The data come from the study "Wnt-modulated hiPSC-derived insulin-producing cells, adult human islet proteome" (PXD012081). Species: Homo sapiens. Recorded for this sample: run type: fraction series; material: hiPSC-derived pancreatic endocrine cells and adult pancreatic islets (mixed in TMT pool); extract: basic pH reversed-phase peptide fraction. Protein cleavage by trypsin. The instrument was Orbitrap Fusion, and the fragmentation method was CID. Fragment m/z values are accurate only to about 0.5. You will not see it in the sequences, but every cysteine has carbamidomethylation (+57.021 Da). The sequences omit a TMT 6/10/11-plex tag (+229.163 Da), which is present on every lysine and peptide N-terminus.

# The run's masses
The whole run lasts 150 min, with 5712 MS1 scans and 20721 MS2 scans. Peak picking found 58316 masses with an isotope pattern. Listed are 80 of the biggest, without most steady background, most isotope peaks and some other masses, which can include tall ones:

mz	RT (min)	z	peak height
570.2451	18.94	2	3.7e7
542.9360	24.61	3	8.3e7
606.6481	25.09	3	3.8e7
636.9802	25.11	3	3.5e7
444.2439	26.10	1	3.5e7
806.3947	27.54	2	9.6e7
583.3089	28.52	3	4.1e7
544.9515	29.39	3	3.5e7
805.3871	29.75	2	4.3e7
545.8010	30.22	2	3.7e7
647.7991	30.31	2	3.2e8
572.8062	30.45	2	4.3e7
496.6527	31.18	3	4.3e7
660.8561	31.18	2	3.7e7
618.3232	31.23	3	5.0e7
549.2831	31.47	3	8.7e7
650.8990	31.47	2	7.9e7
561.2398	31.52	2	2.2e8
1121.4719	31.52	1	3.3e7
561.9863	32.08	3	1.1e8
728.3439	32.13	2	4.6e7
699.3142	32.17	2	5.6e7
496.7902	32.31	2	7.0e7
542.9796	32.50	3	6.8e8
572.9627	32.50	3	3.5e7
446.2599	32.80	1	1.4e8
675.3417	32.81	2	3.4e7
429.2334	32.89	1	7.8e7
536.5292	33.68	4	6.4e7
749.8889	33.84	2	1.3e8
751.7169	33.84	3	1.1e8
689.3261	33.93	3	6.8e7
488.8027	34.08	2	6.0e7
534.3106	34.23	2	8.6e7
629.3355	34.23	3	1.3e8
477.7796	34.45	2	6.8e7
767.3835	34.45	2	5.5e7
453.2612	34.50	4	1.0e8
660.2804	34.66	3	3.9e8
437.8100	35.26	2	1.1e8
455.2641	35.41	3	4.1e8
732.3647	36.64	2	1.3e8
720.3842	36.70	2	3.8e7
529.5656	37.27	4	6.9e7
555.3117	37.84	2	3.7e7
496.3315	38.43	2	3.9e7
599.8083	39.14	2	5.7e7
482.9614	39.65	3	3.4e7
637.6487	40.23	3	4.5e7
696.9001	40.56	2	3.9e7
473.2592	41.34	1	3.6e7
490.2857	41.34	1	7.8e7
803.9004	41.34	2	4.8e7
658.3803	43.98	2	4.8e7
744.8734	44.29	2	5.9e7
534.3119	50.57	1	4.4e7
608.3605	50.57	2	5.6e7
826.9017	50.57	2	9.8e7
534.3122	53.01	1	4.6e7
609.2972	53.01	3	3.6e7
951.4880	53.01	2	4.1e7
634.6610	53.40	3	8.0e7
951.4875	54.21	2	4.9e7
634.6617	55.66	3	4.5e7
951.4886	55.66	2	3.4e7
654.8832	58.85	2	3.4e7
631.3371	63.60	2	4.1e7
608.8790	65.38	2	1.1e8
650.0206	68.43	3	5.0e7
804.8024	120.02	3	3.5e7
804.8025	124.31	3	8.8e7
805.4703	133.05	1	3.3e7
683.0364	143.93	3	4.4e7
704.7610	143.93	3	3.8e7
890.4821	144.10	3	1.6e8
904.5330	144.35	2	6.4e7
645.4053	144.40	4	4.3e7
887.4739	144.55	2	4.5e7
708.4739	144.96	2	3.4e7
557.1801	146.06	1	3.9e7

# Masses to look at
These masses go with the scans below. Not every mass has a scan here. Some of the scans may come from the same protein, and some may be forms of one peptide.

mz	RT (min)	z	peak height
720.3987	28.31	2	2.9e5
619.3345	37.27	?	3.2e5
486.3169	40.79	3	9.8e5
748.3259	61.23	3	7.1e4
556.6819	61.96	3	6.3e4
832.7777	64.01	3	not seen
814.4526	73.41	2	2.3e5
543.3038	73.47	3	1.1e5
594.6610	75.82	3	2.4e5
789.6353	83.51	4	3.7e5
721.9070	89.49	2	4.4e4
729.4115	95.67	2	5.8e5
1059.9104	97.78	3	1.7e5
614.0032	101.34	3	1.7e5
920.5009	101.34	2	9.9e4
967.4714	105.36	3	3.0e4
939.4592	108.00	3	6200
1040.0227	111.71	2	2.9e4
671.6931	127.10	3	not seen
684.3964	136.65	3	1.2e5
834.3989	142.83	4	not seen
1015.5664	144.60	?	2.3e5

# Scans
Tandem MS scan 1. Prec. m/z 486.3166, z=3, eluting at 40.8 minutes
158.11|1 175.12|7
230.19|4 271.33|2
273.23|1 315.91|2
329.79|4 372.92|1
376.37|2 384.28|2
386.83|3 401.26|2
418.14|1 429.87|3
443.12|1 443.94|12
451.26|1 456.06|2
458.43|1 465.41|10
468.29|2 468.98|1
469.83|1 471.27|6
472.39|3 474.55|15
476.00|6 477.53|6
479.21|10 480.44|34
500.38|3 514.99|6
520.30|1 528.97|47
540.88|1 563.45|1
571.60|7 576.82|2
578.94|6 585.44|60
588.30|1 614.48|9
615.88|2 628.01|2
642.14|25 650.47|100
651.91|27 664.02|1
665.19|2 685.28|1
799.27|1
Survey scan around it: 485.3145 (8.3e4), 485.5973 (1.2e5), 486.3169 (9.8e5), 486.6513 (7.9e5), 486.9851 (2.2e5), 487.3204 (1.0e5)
Leading candidate: AKNNAVLLR - 99%
Annotation: y1 +R = 175.12, y4 +VLL = 500.38, y5 +A = 571.60, y8 2+ +KNN = 578.94, b2 2+ +AK = 329.79, b3 2+ +N = 386.83, b4 2+ +N = 443.94, b5 2+ +A = 479.21, b6 2+ +V = 528.97, b7 2+ +L = 585.44, b8 2+ +L = 642.14, y3-NH3 = 384.28, parent-H2O 3+ = 480.44

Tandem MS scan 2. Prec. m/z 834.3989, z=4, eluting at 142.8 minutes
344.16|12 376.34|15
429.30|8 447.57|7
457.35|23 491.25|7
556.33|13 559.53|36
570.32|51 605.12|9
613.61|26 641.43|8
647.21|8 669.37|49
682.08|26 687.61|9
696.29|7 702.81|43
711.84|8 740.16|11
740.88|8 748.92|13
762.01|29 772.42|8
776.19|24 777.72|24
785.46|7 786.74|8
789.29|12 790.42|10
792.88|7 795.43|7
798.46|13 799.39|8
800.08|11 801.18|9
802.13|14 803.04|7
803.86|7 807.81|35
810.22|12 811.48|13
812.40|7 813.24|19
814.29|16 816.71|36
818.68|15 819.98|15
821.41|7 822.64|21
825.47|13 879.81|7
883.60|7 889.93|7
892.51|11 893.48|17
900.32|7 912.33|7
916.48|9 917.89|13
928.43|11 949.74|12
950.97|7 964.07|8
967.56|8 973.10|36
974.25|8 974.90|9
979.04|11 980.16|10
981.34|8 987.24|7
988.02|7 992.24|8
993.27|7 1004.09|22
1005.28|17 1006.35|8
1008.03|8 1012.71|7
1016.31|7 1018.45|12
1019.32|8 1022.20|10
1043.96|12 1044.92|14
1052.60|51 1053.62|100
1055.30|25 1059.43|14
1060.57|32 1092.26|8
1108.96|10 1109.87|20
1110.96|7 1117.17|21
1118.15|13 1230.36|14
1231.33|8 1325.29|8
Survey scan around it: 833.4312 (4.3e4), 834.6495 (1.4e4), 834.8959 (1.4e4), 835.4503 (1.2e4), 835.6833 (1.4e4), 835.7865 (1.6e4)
Leading candidate: WCAEGGNLICCDFCHNAFCKK - 99%
Annotation: y3 +CKK = 893.48, y5 2+ +AF = 556.33, y11 2+ = 973.10, y12 2+ +C = 1052.60, y13 3+ +I = 740.16, y14 3+ +L = 777.72, b3 +WCA = 647.21, b4 +E = 776.19, b7 +GGN = 1004.09, b8 +L = 1117.17, b9 +I = 1230.36, b15 2+ = 1055.30, b7 M+1 = 1005.28, b8 M+1 = 1118.15, b9 M+1 = 1231.33

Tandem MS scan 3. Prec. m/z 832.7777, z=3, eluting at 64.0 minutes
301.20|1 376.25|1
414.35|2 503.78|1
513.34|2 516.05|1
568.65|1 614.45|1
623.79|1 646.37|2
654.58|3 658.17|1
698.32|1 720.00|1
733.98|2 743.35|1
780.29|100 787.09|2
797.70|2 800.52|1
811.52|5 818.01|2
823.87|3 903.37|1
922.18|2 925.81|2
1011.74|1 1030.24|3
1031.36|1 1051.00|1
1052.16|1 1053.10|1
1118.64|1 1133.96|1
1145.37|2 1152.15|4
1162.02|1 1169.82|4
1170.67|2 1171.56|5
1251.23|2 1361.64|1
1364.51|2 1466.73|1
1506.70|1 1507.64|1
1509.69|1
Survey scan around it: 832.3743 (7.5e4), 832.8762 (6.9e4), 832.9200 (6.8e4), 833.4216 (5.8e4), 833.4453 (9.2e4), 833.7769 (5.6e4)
Leading candidate: YLTNEREPYAPGTEGNVK - 90%
Annotation: y4 = 646.37, y13 2+ = 823.87, b10 2+ = 733.98

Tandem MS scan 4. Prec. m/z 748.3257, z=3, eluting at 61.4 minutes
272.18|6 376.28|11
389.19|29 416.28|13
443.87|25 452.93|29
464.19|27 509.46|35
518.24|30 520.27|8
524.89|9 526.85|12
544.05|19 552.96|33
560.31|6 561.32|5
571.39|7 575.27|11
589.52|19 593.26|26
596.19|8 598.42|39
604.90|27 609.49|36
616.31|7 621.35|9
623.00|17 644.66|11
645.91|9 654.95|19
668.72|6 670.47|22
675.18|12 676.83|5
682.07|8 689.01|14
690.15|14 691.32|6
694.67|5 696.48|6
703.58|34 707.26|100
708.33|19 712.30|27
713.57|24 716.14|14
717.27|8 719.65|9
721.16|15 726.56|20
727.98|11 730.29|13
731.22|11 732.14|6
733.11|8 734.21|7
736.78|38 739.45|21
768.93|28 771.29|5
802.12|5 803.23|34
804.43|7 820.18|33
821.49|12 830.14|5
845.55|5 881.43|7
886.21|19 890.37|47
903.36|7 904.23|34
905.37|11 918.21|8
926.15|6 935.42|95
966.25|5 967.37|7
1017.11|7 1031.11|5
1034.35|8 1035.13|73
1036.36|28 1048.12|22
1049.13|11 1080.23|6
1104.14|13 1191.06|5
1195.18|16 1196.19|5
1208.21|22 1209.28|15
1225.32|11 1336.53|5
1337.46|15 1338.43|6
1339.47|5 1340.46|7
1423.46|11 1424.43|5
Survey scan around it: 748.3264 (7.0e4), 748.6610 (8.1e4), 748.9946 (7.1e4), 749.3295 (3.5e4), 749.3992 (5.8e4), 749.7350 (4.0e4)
Leading candidate: TNDDQTMCLDINECER - 99%
Annotation: y3 +CER = 464.19, y4 +E = 593.26, y5 +N = 707.26, y6 +I = 820.18, y7 +D = 935.42, y8 2+ +L = 524.89, y9 2+ +C = 604.90, y10 2+ +M = 670.47, y11 2+ +T = 721.16, b3 +TND = 560.31, b4 +D = 675.18, b5 +Q = 803.23, b6 +T = 904.23, b7 2+ +M = 518.24, b8 2+ +C = 598.42, b9 2+ +L = 654.95, b10 +D = 1423.46, b11 2+ +I = 768.93, b13 2+ +NE = 890.37, b15 2+ +CE = 1035.13, y7-NH3 = 918.21, b10-H2O 2+ = 703.58, b13-H2O 2+ = 881.43, y5 M+1 = 708.33, b5 M+1 = 804.43, b6 M+1 = 905.37, b10 M+1 = 1424.43

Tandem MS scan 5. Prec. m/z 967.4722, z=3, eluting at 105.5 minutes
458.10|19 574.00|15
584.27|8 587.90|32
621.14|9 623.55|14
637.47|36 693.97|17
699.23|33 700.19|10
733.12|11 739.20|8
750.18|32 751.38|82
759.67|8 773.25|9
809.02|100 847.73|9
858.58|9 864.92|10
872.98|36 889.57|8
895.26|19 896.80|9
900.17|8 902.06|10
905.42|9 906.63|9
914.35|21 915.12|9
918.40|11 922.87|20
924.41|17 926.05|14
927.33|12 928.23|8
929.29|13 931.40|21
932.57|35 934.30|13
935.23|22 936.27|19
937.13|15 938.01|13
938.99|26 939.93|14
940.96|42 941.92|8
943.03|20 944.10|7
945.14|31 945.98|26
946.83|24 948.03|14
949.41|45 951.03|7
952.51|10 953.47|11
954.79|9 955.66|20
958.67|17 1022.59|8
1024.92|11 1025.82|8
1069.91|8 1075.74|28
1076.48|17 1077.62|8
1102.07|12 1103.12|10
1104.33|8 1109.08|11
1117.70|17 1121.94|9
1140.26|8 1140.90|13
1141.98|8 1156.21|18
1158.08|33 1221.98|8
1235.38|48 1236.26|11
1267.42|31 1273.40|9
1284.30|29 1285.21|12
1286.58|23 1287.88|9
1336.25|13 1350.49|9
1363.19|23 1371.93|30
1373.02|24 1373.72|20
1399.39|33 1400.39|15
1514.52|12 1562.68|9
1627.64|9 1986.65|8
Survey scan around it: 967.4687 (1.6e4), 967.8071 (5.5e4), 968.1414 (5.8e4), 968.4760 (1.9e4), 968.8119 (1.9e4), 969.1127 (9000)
Leading candidate: VEVKPYVLDDQMCDECQGTR - 99%
Annotation: y5 = 621.14, y6 +E = 750.18, y9 +MCD = 1156.21, y10 +Q = 1284.30, y11 +D = 1399.39, y12 +D = 1514.52, y13 +L = 1627.64, y15 2+ +YV = 945.14, y16 +P = 1986.65, y18 2+ +VK = 1221.98, y19 2+ +E = 1286.58, b2 +VE = 458.10, b4 +VK = 914.35, b6 2+ +PY = 587.90, b7 2+ +V = 637.47, b8 2+ +L = 693.97, b9 2+ +D = 751.38, b10 2+ +D = 809.02, b11 2+ +Q = 872.98, b14 2+ +MCD = 1076.48, b15 2+ +E = 1140.90, y6-NH3 = 733.12, y10 M+1 = 1285.21, y11 M+1 = 1400.39

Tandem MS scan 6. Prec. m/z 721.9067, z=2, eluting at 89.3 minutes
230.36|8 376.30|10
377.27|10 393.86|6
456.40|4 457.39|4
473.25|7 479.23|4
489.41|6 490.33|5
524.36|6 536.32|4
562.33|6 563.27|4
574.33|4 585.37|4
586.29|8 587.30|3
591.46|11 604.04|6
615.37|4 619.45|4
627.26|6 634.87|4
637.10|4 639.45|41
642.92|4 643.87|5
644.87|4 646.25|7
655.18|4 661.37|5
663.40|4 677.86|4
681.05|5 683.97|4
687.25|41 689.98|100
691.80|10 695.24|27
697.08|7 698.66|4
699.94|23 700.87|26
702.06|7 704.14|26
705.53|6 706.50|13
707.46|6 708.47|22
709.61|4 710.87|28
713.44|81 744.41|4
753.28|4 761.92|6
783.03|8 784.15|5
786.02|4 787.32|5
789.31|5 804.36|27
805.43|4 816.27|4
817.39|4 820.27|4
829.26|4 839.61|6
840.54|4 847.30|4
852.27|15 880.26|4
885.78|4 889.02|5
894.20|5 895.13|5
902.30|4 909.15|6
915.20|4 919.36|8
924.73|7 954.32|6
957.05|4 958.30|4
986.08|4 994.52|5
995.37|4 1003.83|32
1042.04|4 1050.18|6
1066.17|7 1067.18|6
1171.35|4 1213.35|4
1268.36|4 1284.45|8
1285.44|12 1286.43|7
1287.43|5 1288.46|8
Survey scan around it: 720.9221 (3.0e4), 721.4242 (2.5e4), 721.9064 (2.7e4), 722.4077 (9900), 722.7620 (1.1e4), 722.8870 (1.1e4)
Leading candidate: FFDNVTNK - 99%
Annotation: y1 +K = 376.30, y3 +TN = 591.46, y5 +NV = 804.36, b2 +FF = 524.36, b3 +D = 639.45, b4 +N = 753.28, b5 +V = 852.27, y2-NH3 = 473.25, y3-NH3 = 574.33, y5 M+1 = 805.43

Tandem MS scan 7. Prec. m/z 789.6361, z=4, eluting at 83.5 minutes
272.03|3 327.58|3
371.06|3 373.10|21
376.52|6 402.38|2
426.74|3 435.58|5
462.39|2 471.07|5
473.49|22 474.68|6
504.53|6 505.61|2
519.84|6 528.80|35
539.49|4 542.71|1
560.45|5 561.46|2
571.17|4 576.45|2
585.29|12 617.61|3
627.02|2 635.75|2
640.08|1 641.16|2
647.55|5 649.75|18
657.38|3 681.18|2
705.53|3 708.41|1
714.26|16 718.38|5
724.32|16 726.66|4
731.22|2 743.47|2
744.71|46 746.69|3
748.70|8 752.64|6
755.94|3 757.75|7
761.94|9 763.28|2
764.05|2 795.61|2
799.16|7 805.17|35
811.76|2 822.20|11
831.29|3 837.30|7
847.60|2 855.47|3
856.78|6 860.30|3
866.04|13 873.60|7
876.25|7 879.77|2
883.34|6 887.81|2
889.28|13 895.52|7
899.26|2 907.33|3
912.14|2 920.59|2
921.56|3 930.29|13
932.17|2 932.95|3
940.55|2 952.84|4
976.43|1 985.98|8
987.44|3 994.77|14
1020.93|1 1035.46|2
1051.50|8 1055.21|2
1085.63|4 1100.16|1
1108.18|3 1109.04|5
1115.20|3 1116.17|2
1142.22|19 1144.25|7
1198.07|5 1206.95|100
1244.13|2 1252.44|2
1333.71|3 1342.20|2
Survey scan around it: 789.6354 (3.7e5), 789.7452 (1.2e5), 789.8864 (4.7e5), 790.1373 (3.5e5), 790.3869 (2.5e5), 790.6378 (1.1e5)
Leading candidate: TAHNSEADLEESFNEHELEPSSPK - 99%
Annotation: y2 +PK = 473.49, y3 +S = 560.45, y4 +S = 647.55, y5 +P = 744.71, y5 2+ = 373.10, y6 +E = 873.60, y14 2+ = 930.29, y15 2+ +E = 994.77, y16 2+ +L = 1051.50, y18 2+ +AD = 1144.25, b3 +TAH = 539.49, b9 2+ = 585.29, b10 2+ +E = 649.75, b11 2+ +E = 714.26, b17 2+ = 1085.63, b17 3+ = 724.32, b18 2+ +L = 1142.22, b18 3+ = 761.94, b19 2+ +E = 1206.95, b19 3+ = 805.17, b22 2+ +PSS = 1342.20, y6-H2O = 855.47, b22-H2O 3+ = 889.28, y12 2+ or b13-H2O 2+ = 822.20, y2 M+1 = 474.68, y3 M+1 = 561.46

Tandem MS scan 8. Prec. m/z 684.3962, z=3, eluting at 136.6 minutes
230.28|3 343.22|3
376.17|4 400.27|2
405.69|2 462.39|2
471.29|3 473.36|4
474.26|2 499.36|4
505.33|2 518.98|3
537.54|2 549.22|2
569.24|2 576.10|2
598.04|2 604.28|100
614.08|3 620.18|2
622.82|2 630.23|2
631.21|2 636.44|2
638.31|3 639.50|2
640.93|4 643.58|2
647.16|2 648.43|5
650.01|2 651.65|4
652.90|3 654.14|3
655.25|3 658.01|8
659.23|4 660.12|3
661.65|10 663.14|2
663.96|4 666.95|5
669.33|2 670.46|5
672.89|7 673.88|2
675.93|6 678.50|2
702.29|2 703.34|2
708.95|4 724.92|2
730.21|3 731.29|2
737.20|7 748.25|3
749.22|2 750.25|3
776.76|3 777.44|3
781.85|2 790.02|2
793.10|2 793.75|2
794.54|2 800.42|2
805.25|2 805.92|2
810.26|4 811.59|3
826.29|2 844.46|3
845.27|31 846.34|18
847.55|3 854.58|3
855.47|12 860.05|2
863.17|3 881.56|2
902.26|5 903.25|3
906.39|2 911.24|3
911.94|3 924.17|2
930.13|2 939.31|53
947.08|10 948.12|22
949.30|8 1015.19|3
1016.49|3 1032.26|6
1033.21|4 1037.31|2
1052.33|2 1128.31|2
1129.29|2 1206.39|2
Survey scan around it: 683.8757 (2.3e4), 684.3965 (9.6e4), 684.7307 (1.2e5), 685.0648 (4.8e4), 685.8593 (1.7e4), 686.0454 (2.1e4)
Leading candidate: LGVCAN(+0.98)GLLIYKDR - 98%
Annotation: y3 +KDR = 647.16, y4 +Y = 810.26, y8 2+ = 604.28, y9 2+ +N(+0.98) = 661.65, y11 2+ +CA = 776.76, b1 +L = 343.22, b2 +G = 400.27, b5 +VCA = 730.21, b6 +N(+0.98) = 845.27, b7 +G = 902.26, b13 2+ = 939.31, a3 = 471.29, b5 M+1 = 731.29, b6 M+1 = 846.34, b7 M+1 = 903.25

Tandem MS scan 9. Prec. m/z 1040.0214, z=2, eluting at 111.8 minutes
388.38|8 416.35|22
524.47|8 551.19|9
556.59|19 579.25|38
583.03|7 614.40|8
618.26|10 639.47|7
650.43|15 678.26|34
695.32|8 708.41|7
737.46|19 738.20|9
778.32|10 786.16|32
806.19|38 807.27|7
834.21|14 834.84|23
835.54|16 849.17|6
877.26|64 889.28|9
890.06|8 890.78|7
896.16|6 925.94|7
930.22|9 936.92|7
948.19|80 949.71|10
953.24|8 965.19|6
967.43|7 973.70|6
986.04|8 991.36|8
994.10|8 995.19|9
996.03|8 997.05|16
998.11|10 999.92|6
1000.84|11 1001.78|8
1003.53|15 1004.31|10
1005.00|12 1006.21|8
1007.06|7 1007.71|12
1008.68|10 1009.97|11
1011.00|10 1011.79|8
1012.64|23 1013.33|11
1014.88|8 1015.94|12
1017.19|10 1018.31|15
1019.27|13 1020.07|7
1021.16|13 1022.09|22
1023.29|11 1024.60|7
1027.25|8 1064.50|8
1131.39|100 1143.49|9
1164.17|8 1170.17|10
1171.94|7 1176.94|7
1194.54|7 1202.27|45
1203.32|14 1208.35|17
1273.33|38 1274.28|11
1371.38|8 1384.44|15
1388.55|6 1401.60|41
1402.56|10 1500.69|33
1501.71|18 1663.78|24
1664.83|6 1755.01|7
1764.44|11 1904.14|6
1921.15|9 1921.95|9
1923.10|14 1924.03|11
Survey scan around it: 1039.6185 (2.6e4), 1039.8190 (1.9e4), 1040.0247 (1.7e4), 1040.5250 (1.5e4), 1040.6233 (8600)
Leading candidate: GEYVQAAPYYEQYLR - 99%
Annotation: y5 = 708.41, y8 +PYY = 1131.39, y9 +A = 1202.27, y10 +A = 1273.33, y11 +Q = 1401.60, y12 +V = 1500.69, y13 +Y = 1663.78, b2 +GE = 416.35, b4 +YV = 678.26, b5 +Q = 806.19, b6 +A = 877.26, b7 +A = 948.19, b9 +PY = 1208.35, b8-H2O = 1027.25, a3 = 551.19, a5 = 778.32, a6 = 849.17, y4 or b3 = 579.25, b5 M+1 = 807.27, y9 M+1 = 1203.32, y10 M+1 = 1274.28, y11 M+1 = 1402.56, y12 M+1 = 1501.71, y13 M+1 = 1664.83

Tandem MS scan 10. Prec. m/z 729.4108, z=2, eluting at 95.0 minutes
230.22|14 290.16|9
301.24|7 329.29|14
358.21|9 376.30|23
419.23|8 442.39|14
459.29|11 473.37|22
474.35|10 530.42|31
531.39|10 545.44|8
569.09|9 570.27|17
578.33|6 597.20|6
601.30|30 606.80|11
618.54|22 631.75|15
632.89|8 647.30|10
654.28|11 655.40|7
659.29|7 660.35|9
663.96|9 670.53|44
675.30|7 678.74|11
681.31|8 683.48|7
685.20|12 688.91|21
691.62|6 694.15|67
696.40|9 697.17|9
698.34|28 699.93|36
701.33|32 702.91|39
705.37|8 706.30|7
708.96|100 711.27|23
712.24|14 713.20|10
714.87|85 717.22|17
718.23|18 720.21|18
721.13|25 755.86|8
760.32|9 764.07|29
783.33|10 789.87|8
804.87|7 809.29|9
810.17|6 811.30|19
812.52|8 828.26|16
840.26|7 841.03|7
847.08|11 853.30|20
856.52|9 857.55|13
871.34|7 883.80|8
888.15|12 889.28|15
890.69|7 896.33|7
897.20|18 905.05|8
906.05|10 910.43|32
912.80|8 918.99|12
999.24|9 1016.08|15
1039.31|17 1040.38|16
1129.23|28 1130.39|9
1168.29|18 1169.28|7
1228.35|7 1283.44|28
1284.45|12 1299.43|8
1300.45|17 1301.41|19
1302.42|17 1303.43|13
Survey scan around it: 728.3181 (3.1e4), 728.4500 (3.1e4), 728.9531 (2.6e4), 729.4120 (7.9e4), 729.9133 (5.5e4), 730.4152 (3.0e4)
Leading candidate: VLQQLVEEDR - 99%
Annotation: y3 +EDR = 419.23, y5 +VE = 647.30, y6 +L = 760.32, y7 +Q = 888.15, y9 +LQ = 1129.23, b3 +VLQ = 570.27, b4 +Q = 698.34, b5 +L = 811.30, b6 +V = 910.43, b7 +E = 1039.31, b9 +ED = 1283.44, y7-NH3 = 871.34, y8-NH3 = 999.24, b4-NH3 = 681.31, a1 = 301.24, parent-H2O 2+ = 720.21, y9 M+1 = 1130.39, b9 M+1 = 1284.45

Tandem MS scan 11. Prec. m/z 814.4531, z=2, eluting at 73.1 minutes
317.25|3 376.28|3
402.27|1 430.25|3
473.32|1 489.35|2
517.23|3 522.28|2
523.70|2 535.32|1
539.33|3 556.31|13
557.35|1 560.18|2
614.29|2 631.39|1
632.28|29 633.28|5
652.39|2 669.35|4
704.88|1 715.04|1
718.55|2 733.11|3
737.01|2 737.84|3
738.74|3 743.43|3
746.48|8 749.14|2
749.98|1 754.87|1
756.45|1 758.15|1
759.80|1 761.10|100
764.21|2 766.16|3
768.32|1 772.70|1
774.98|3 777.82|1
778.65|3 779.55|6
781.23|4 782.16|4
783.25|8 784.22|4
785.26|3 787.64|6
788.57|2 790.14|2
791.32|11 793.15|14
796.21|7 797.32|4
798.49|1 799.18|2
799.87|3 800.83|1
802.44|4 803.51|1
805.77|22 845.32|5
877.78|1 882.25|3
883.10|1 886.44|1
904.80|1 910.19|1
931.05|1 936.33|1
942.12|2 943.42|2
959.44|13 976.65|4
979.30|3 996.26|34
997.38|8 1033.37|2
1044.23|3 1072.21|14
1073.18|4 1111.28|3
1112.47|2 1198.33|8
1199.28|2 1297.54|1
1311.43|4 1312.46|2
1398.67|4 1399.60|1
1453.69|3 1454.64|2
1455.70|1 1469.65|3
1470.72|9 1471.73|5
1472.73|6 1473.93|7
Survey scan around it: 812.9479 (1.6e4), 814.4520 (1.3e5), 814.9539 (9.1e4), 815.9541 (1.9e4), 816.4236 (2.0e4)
Leading candidate: SLSDNVNLPQGVR - 99%
Annotation: y5 = 556.31, y6 +L = 669.35, y7 +N = 783.25, y9 +NV = 996.26, b1 +S = 317.25, b2 +L = 430.25, b3 +S = 517.23, b4 +D = 632.28, b5 +N = 746.48, b6 +V = 845.32, b7 +N = 959.44, b8 +L = 1072.21, b12 = 1453.69, y5-NH3 = 539.33, y6-NH3 = 652.39, b4-H2O = 614.29, a3 = 489.35, y5 M+1 = 557.35, b4 M+1 = 633.28, y7 M+1 = 784.22, y9 M+1 = 997.38, b8 M+1 = 1073.18, b12 M+1 = 1454.64

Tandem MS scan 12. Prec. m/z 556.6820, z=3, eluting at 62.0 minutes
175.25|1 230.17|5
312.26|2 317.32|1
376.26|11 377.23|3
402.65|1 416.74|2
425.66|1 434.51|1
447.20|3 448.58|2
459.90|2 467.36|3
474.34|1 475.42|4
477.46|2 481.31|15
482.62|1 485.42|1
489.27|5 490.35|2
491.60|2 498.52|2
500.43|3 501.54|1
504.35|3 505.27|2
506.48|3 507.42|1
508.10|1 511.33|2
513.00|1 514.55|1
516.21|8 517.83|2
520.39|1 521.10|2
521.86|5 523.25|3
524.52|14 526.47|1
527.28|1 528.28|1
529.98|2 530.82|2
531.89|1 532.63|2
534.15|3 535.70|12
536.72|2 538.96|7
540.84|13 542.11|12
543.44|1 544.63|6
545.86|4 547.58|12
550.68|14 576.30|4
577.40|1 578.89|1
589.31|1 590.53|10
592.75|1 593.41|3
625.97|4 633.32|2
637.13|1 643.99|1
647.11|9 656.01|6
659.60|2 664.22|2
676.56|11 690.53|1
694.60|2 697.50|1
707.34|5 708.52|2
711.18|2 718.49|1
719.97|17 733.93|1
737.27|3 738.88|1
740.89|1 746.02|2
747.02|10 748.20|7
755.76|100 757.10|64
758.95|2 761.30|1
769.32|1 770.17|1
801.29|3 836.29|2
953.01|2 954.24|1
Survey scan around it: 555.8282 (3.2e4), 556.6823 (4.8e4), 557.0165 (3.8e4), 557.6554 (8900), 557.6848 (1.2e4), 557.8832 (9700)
Leading candidate: STGKEFALK - 90%
Annotation: y1 +K = 376.26, y2 +L = 489.27, y4 +FA = 707.34, y7 2+ +GKE = 625.97, y8 2+ +T = 676.56, b4 2+ = 416.74, b5 2+ +E = 481.31, b7 2+ +FA = 590.53, b8 2+ +L = 647.11, a3 = 447.20, parent-H2O 3+ = 550.68, y1 M+1 = 377.23, y4 M+1 = 708.52

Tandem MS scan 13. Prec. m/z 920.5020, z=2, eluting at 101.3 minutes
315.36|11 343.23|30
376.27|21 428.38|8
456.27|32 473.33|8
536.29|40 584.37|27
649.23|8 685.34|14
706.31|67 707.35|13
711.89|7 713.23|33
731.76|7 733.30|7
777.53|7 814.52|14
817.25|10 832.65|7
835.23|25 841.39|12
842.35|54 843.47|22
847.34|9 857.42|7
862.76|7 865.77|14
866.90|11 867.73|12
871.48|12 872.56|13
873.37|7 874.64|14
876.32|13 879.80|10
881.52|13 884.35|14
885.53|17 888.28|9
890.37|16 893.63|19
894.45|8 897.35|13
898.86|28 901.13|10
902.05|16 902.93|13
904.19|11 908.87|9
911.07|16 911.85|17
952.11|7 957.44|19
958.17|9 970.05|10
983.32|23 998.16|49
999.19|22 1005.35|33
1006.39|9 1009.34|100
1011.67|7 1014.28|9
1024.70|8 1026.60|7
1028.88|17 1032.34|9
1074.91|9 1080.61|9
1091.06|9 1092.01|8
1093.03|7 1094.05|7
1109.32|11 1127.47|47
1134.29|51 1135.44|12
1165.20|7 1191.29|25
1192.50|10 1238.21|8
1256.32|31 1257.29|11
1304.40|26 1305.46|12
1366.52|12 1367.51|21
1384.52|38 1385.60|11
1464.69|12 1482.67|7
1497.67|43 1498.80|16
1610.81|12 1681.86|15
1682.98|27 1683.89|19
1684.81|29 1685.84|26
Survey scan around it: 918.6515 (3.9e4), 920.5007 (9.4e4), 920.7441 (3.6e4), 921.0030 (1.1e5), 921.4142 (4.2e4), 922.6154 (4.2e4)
Leading candidate: LIQEEYEGICK - 99%
Annotation: y1 +K = 376.27, y2 +C = 536.29, y3 +I = 649.23, y4 +G = 706.31, y5 +E = 835.23, y6 +Y = 998.16, y7 +E = 1127.47, y8 +E = 1256.32, y9 +Q = 1384.52, y10 +I = 1497.67, b1 +L = 343.23, b2 +I = 456.27, b3 +Q = 584.37, b4 +E = 713.23, b5 +E = 842.35, b6 +Y = 1005.35, b7 +E = 1134.29, b8 +G = 1191.29, b9 +I = 1304.40, b10 +C = 1464.69, y9-H2O = 1366.52, y9-NH3 = 1367.51, a2 = 428.38, a4 = 685.34, y4 M+1 = 707.35, b5 M+1 = 843.47, y6 M+1 = 999.19, b6 M+1 = 1006.39, b7 M+1 = 1135.44, y8 M+1 = 1257.29, b9 M+1 = 1305.46, y9 M+1 = 1385.60, y10 M+1 = 1498.80

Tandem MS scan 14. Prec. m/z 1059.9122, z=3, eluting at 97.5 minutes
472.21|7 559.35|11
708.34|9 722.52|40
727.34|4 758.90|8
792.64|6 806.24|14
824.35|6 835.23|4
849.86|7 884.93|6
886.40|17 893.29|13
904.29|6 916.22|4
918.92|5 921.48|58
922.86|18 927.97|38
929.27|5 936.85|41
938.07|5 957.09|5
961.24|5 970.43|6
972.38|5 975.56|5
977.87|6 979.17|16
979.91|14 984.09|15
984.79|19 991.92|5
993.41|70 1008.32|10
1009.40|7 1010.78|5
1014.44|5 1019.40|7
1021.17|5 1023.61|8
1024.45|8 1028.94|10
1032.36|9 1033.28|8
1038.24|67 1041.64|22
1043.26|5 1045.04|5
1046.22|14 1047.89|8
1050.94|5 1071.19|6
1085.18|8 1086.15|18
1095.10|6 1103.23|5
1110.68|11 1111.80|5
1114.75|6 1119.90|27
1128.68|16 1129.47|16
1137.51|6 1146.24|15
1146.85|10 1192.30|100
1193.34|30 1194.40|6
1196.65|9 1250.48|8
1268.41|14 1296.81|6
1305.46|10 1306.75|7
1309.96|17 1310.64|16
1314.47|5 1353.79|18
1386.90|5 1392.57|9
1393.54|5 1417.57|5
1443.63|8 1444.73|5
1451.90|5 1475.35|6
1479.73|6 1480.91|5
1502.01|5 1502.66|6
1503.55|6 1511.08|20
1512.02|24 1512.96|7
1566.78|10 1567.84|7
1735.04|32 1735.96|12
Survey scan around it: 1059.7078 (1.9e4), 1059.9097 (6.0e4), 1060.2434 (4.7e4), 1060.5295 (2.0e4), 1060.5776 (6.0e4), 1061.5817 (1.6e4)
Leading candidate: NQSPTEAEKPASSSLPSSPPPQLLTR - 99%
Annotation: y6 = 727.34, y7 +P = 824.35, y8 +P = 921.48, y9 +S = 1008.32, y11 +PS = 1192.30, y12 +L = 1305.46, y13 +S = 1392.57, y14 +S = 1479.73, y15 +S = 1566.78, y17 +PA = 1735.04, y20 2+ +AEK = 1146.85, y23 2+ +PTE = 1309.96, y24 2+ +S = 1353.79, b2 +NQ = 472.21, b3 +S = 559.35, b6 +PTE = 886.40, b9 +AEK = 1443.63, b9 2+ = 722.52, b13 2+ = 893.29, b14 2+ +S = 936.85, b15 2+ +L = 993.41, b18 2+ +PSS = 1129.47, b24 2+ = 1451.90, b14-H2O 2+ = 927.97, b11 2+ or y7-H2O = 806.24, y9 M+1 = 1009.40, y11 M+1 = 1193.34, y13 M+1 = 1393.54, b9 M+1 = 1444.73, y14 M+1 = 1480.91, y15 M+1 = 1567.84, y17 M+1 = 1735.96

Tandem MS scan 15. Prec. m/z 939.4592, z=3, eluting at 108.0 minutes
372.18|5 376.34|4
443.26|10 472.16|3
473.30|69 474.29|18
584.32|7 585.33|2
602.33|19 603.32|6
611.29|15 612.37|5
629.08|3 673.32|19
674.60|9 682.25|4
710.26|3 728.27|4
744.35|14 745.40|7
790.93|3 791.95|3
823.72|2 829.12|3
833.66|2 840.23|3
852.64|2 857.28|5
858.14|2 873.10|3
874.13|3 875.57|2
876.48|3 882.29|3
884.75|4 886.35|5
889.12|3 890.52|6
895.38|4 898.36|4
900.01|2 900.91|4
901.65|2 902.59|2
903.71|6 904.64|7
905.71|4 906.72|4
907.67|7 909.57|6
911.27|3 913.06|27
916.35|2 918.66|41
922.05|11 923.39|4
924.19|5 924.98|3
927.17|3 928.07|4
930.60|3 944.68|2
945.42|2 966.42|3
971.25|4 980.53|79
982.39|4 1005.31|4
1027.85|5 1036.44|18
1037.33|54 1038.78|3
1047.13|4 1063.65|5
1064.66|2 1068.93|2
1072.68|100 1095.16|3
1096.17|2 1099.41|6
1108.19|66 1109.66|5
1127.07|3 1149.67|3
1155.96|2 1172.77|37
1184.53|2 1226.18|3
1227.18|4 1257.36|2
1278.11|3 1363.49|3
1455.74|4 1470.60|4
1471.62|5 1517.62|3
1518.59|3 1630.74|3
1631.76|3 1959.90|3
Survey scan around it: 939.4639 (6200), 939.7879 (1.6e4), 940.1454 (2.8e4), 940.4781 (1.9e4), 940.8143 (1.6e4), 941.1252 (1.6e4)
Leading candidate: unknown

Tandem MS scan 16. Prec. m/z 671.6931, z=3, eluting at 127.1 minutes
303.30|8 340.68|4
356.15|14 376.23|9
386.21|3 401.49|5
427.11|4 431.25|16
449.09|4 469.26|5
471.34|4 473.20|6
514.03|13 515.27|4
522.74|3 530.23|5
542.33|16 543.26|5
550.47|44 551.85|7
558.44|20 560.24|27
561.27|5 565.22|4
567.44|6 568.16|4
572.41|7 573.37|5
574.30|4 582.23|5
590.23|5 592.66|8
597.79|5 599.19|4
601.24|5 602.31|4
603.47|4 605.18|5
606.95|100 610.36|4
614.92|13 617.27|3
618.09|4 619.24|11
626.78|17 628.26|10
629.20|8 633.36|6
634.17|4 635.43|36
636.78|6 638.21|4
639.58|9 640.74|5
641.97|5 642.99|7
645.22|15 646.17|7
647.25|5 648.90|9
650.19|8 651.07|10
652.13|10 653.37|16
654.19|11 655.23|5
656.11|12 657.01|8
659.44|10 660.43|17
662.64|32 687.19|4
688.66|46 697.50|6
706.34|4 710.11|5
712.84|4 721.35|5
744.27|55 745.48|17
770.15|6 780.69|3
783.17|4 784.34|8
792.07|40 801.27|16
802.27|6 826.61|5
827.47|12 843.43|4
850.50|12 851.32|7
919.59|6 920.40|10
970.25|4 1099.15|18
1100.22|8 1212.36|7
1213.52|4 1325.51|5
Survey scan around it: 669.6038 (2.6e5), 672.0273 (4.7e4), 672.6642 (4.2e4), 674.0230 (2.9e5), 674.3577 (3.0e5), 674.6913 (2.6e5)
Leading candidate: LQAMAPEEILQEQQR - 99%
Annotation: y2 +QR = 303.30, y3 +Q = 431.25, y4 +E = 560.24, y5 +Q = 688.66, y6 +L = 801.27, y10 2+ = 635.43, b2 +LQ = 471.34, b3 +A = 542.33, b5 +MA = 744.27, b8 2+ +PEE = 550.47, b9 2+ +I = 606.95, b12 2+ +LQE = 792.07, b14 2+ +QQ = 920.40, y6-NH3 = 784.34, y4 M+1 = 561.27, y6 M+1 = 802.27

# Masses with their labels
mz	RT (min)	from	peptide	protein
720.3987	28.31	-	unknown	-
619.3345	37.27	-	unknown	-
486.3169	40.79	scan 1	AKNNAVLLR	ECI2
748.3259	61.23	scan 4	TNDDQTMCLDINECER	FBN1
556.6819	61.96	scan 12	STGKEFALK	DCLK2
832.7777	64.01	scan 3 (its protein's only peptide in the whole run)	YLTNEREPYAPGTEGNVK	ZBTB11 (rests on one peptide)
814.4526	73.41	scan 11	SLSDNVNLPQGVR	DCLK2
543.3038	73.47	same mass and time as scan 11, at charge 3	SLSDNVNLPQGVR	DCLK2
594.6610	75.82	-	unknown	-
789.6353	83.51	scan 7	TAHNSEADLEESFNEHELEPSSPK	PHF6
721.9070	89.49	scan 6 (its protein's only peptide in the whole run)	FFDNVTNK	TBC1D8B (rests on one peptide)
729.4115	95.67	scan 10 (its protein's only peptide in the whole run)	VLQQLVEEDR	PRRT2 (rests on one peptide)
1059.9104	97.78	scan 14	NQSPTEAEKPASSSLPSSPPPQLLTR	NUP88
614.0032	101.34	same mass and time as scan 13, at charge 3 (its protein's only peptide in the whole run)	LIQEEYEGICK	ATP11A (rests on one peptide)
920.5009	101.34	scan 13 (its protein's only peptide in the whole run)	LIQEEYEGICK	ATP11A (rests on one peptide)
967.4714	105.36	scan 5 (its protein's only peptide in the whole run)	VEVKPYVLDDQMCDECQGTR	CPEB3 (rests on one peptide)
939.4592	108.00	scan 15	unknown	-
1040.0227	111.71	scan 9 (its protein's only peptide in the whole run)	GEYVQAAPYYEQYLR	TTC28 (rests on one peptide)
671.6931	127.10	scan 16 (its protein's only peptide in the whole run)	LQAMAPEEILQEQQR	RPAP1 (rests on one peptide)
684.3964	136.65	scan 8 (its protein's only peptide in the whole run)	LGVCAN(+0.98)GLLIYKDR	EPB41L2 (rests on one peptide)
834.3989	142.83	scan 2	WCAEGGNLICCDFCHNAFCKK	ATRX
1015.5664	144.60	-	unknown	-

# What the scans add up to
- Scans 11 and 12: 2 peptides of Serine/threonine-protein kinase DCLK2 (DCLK2, Q8N568). These scans cover residues 109-121 and 415-423 of its 766 residues.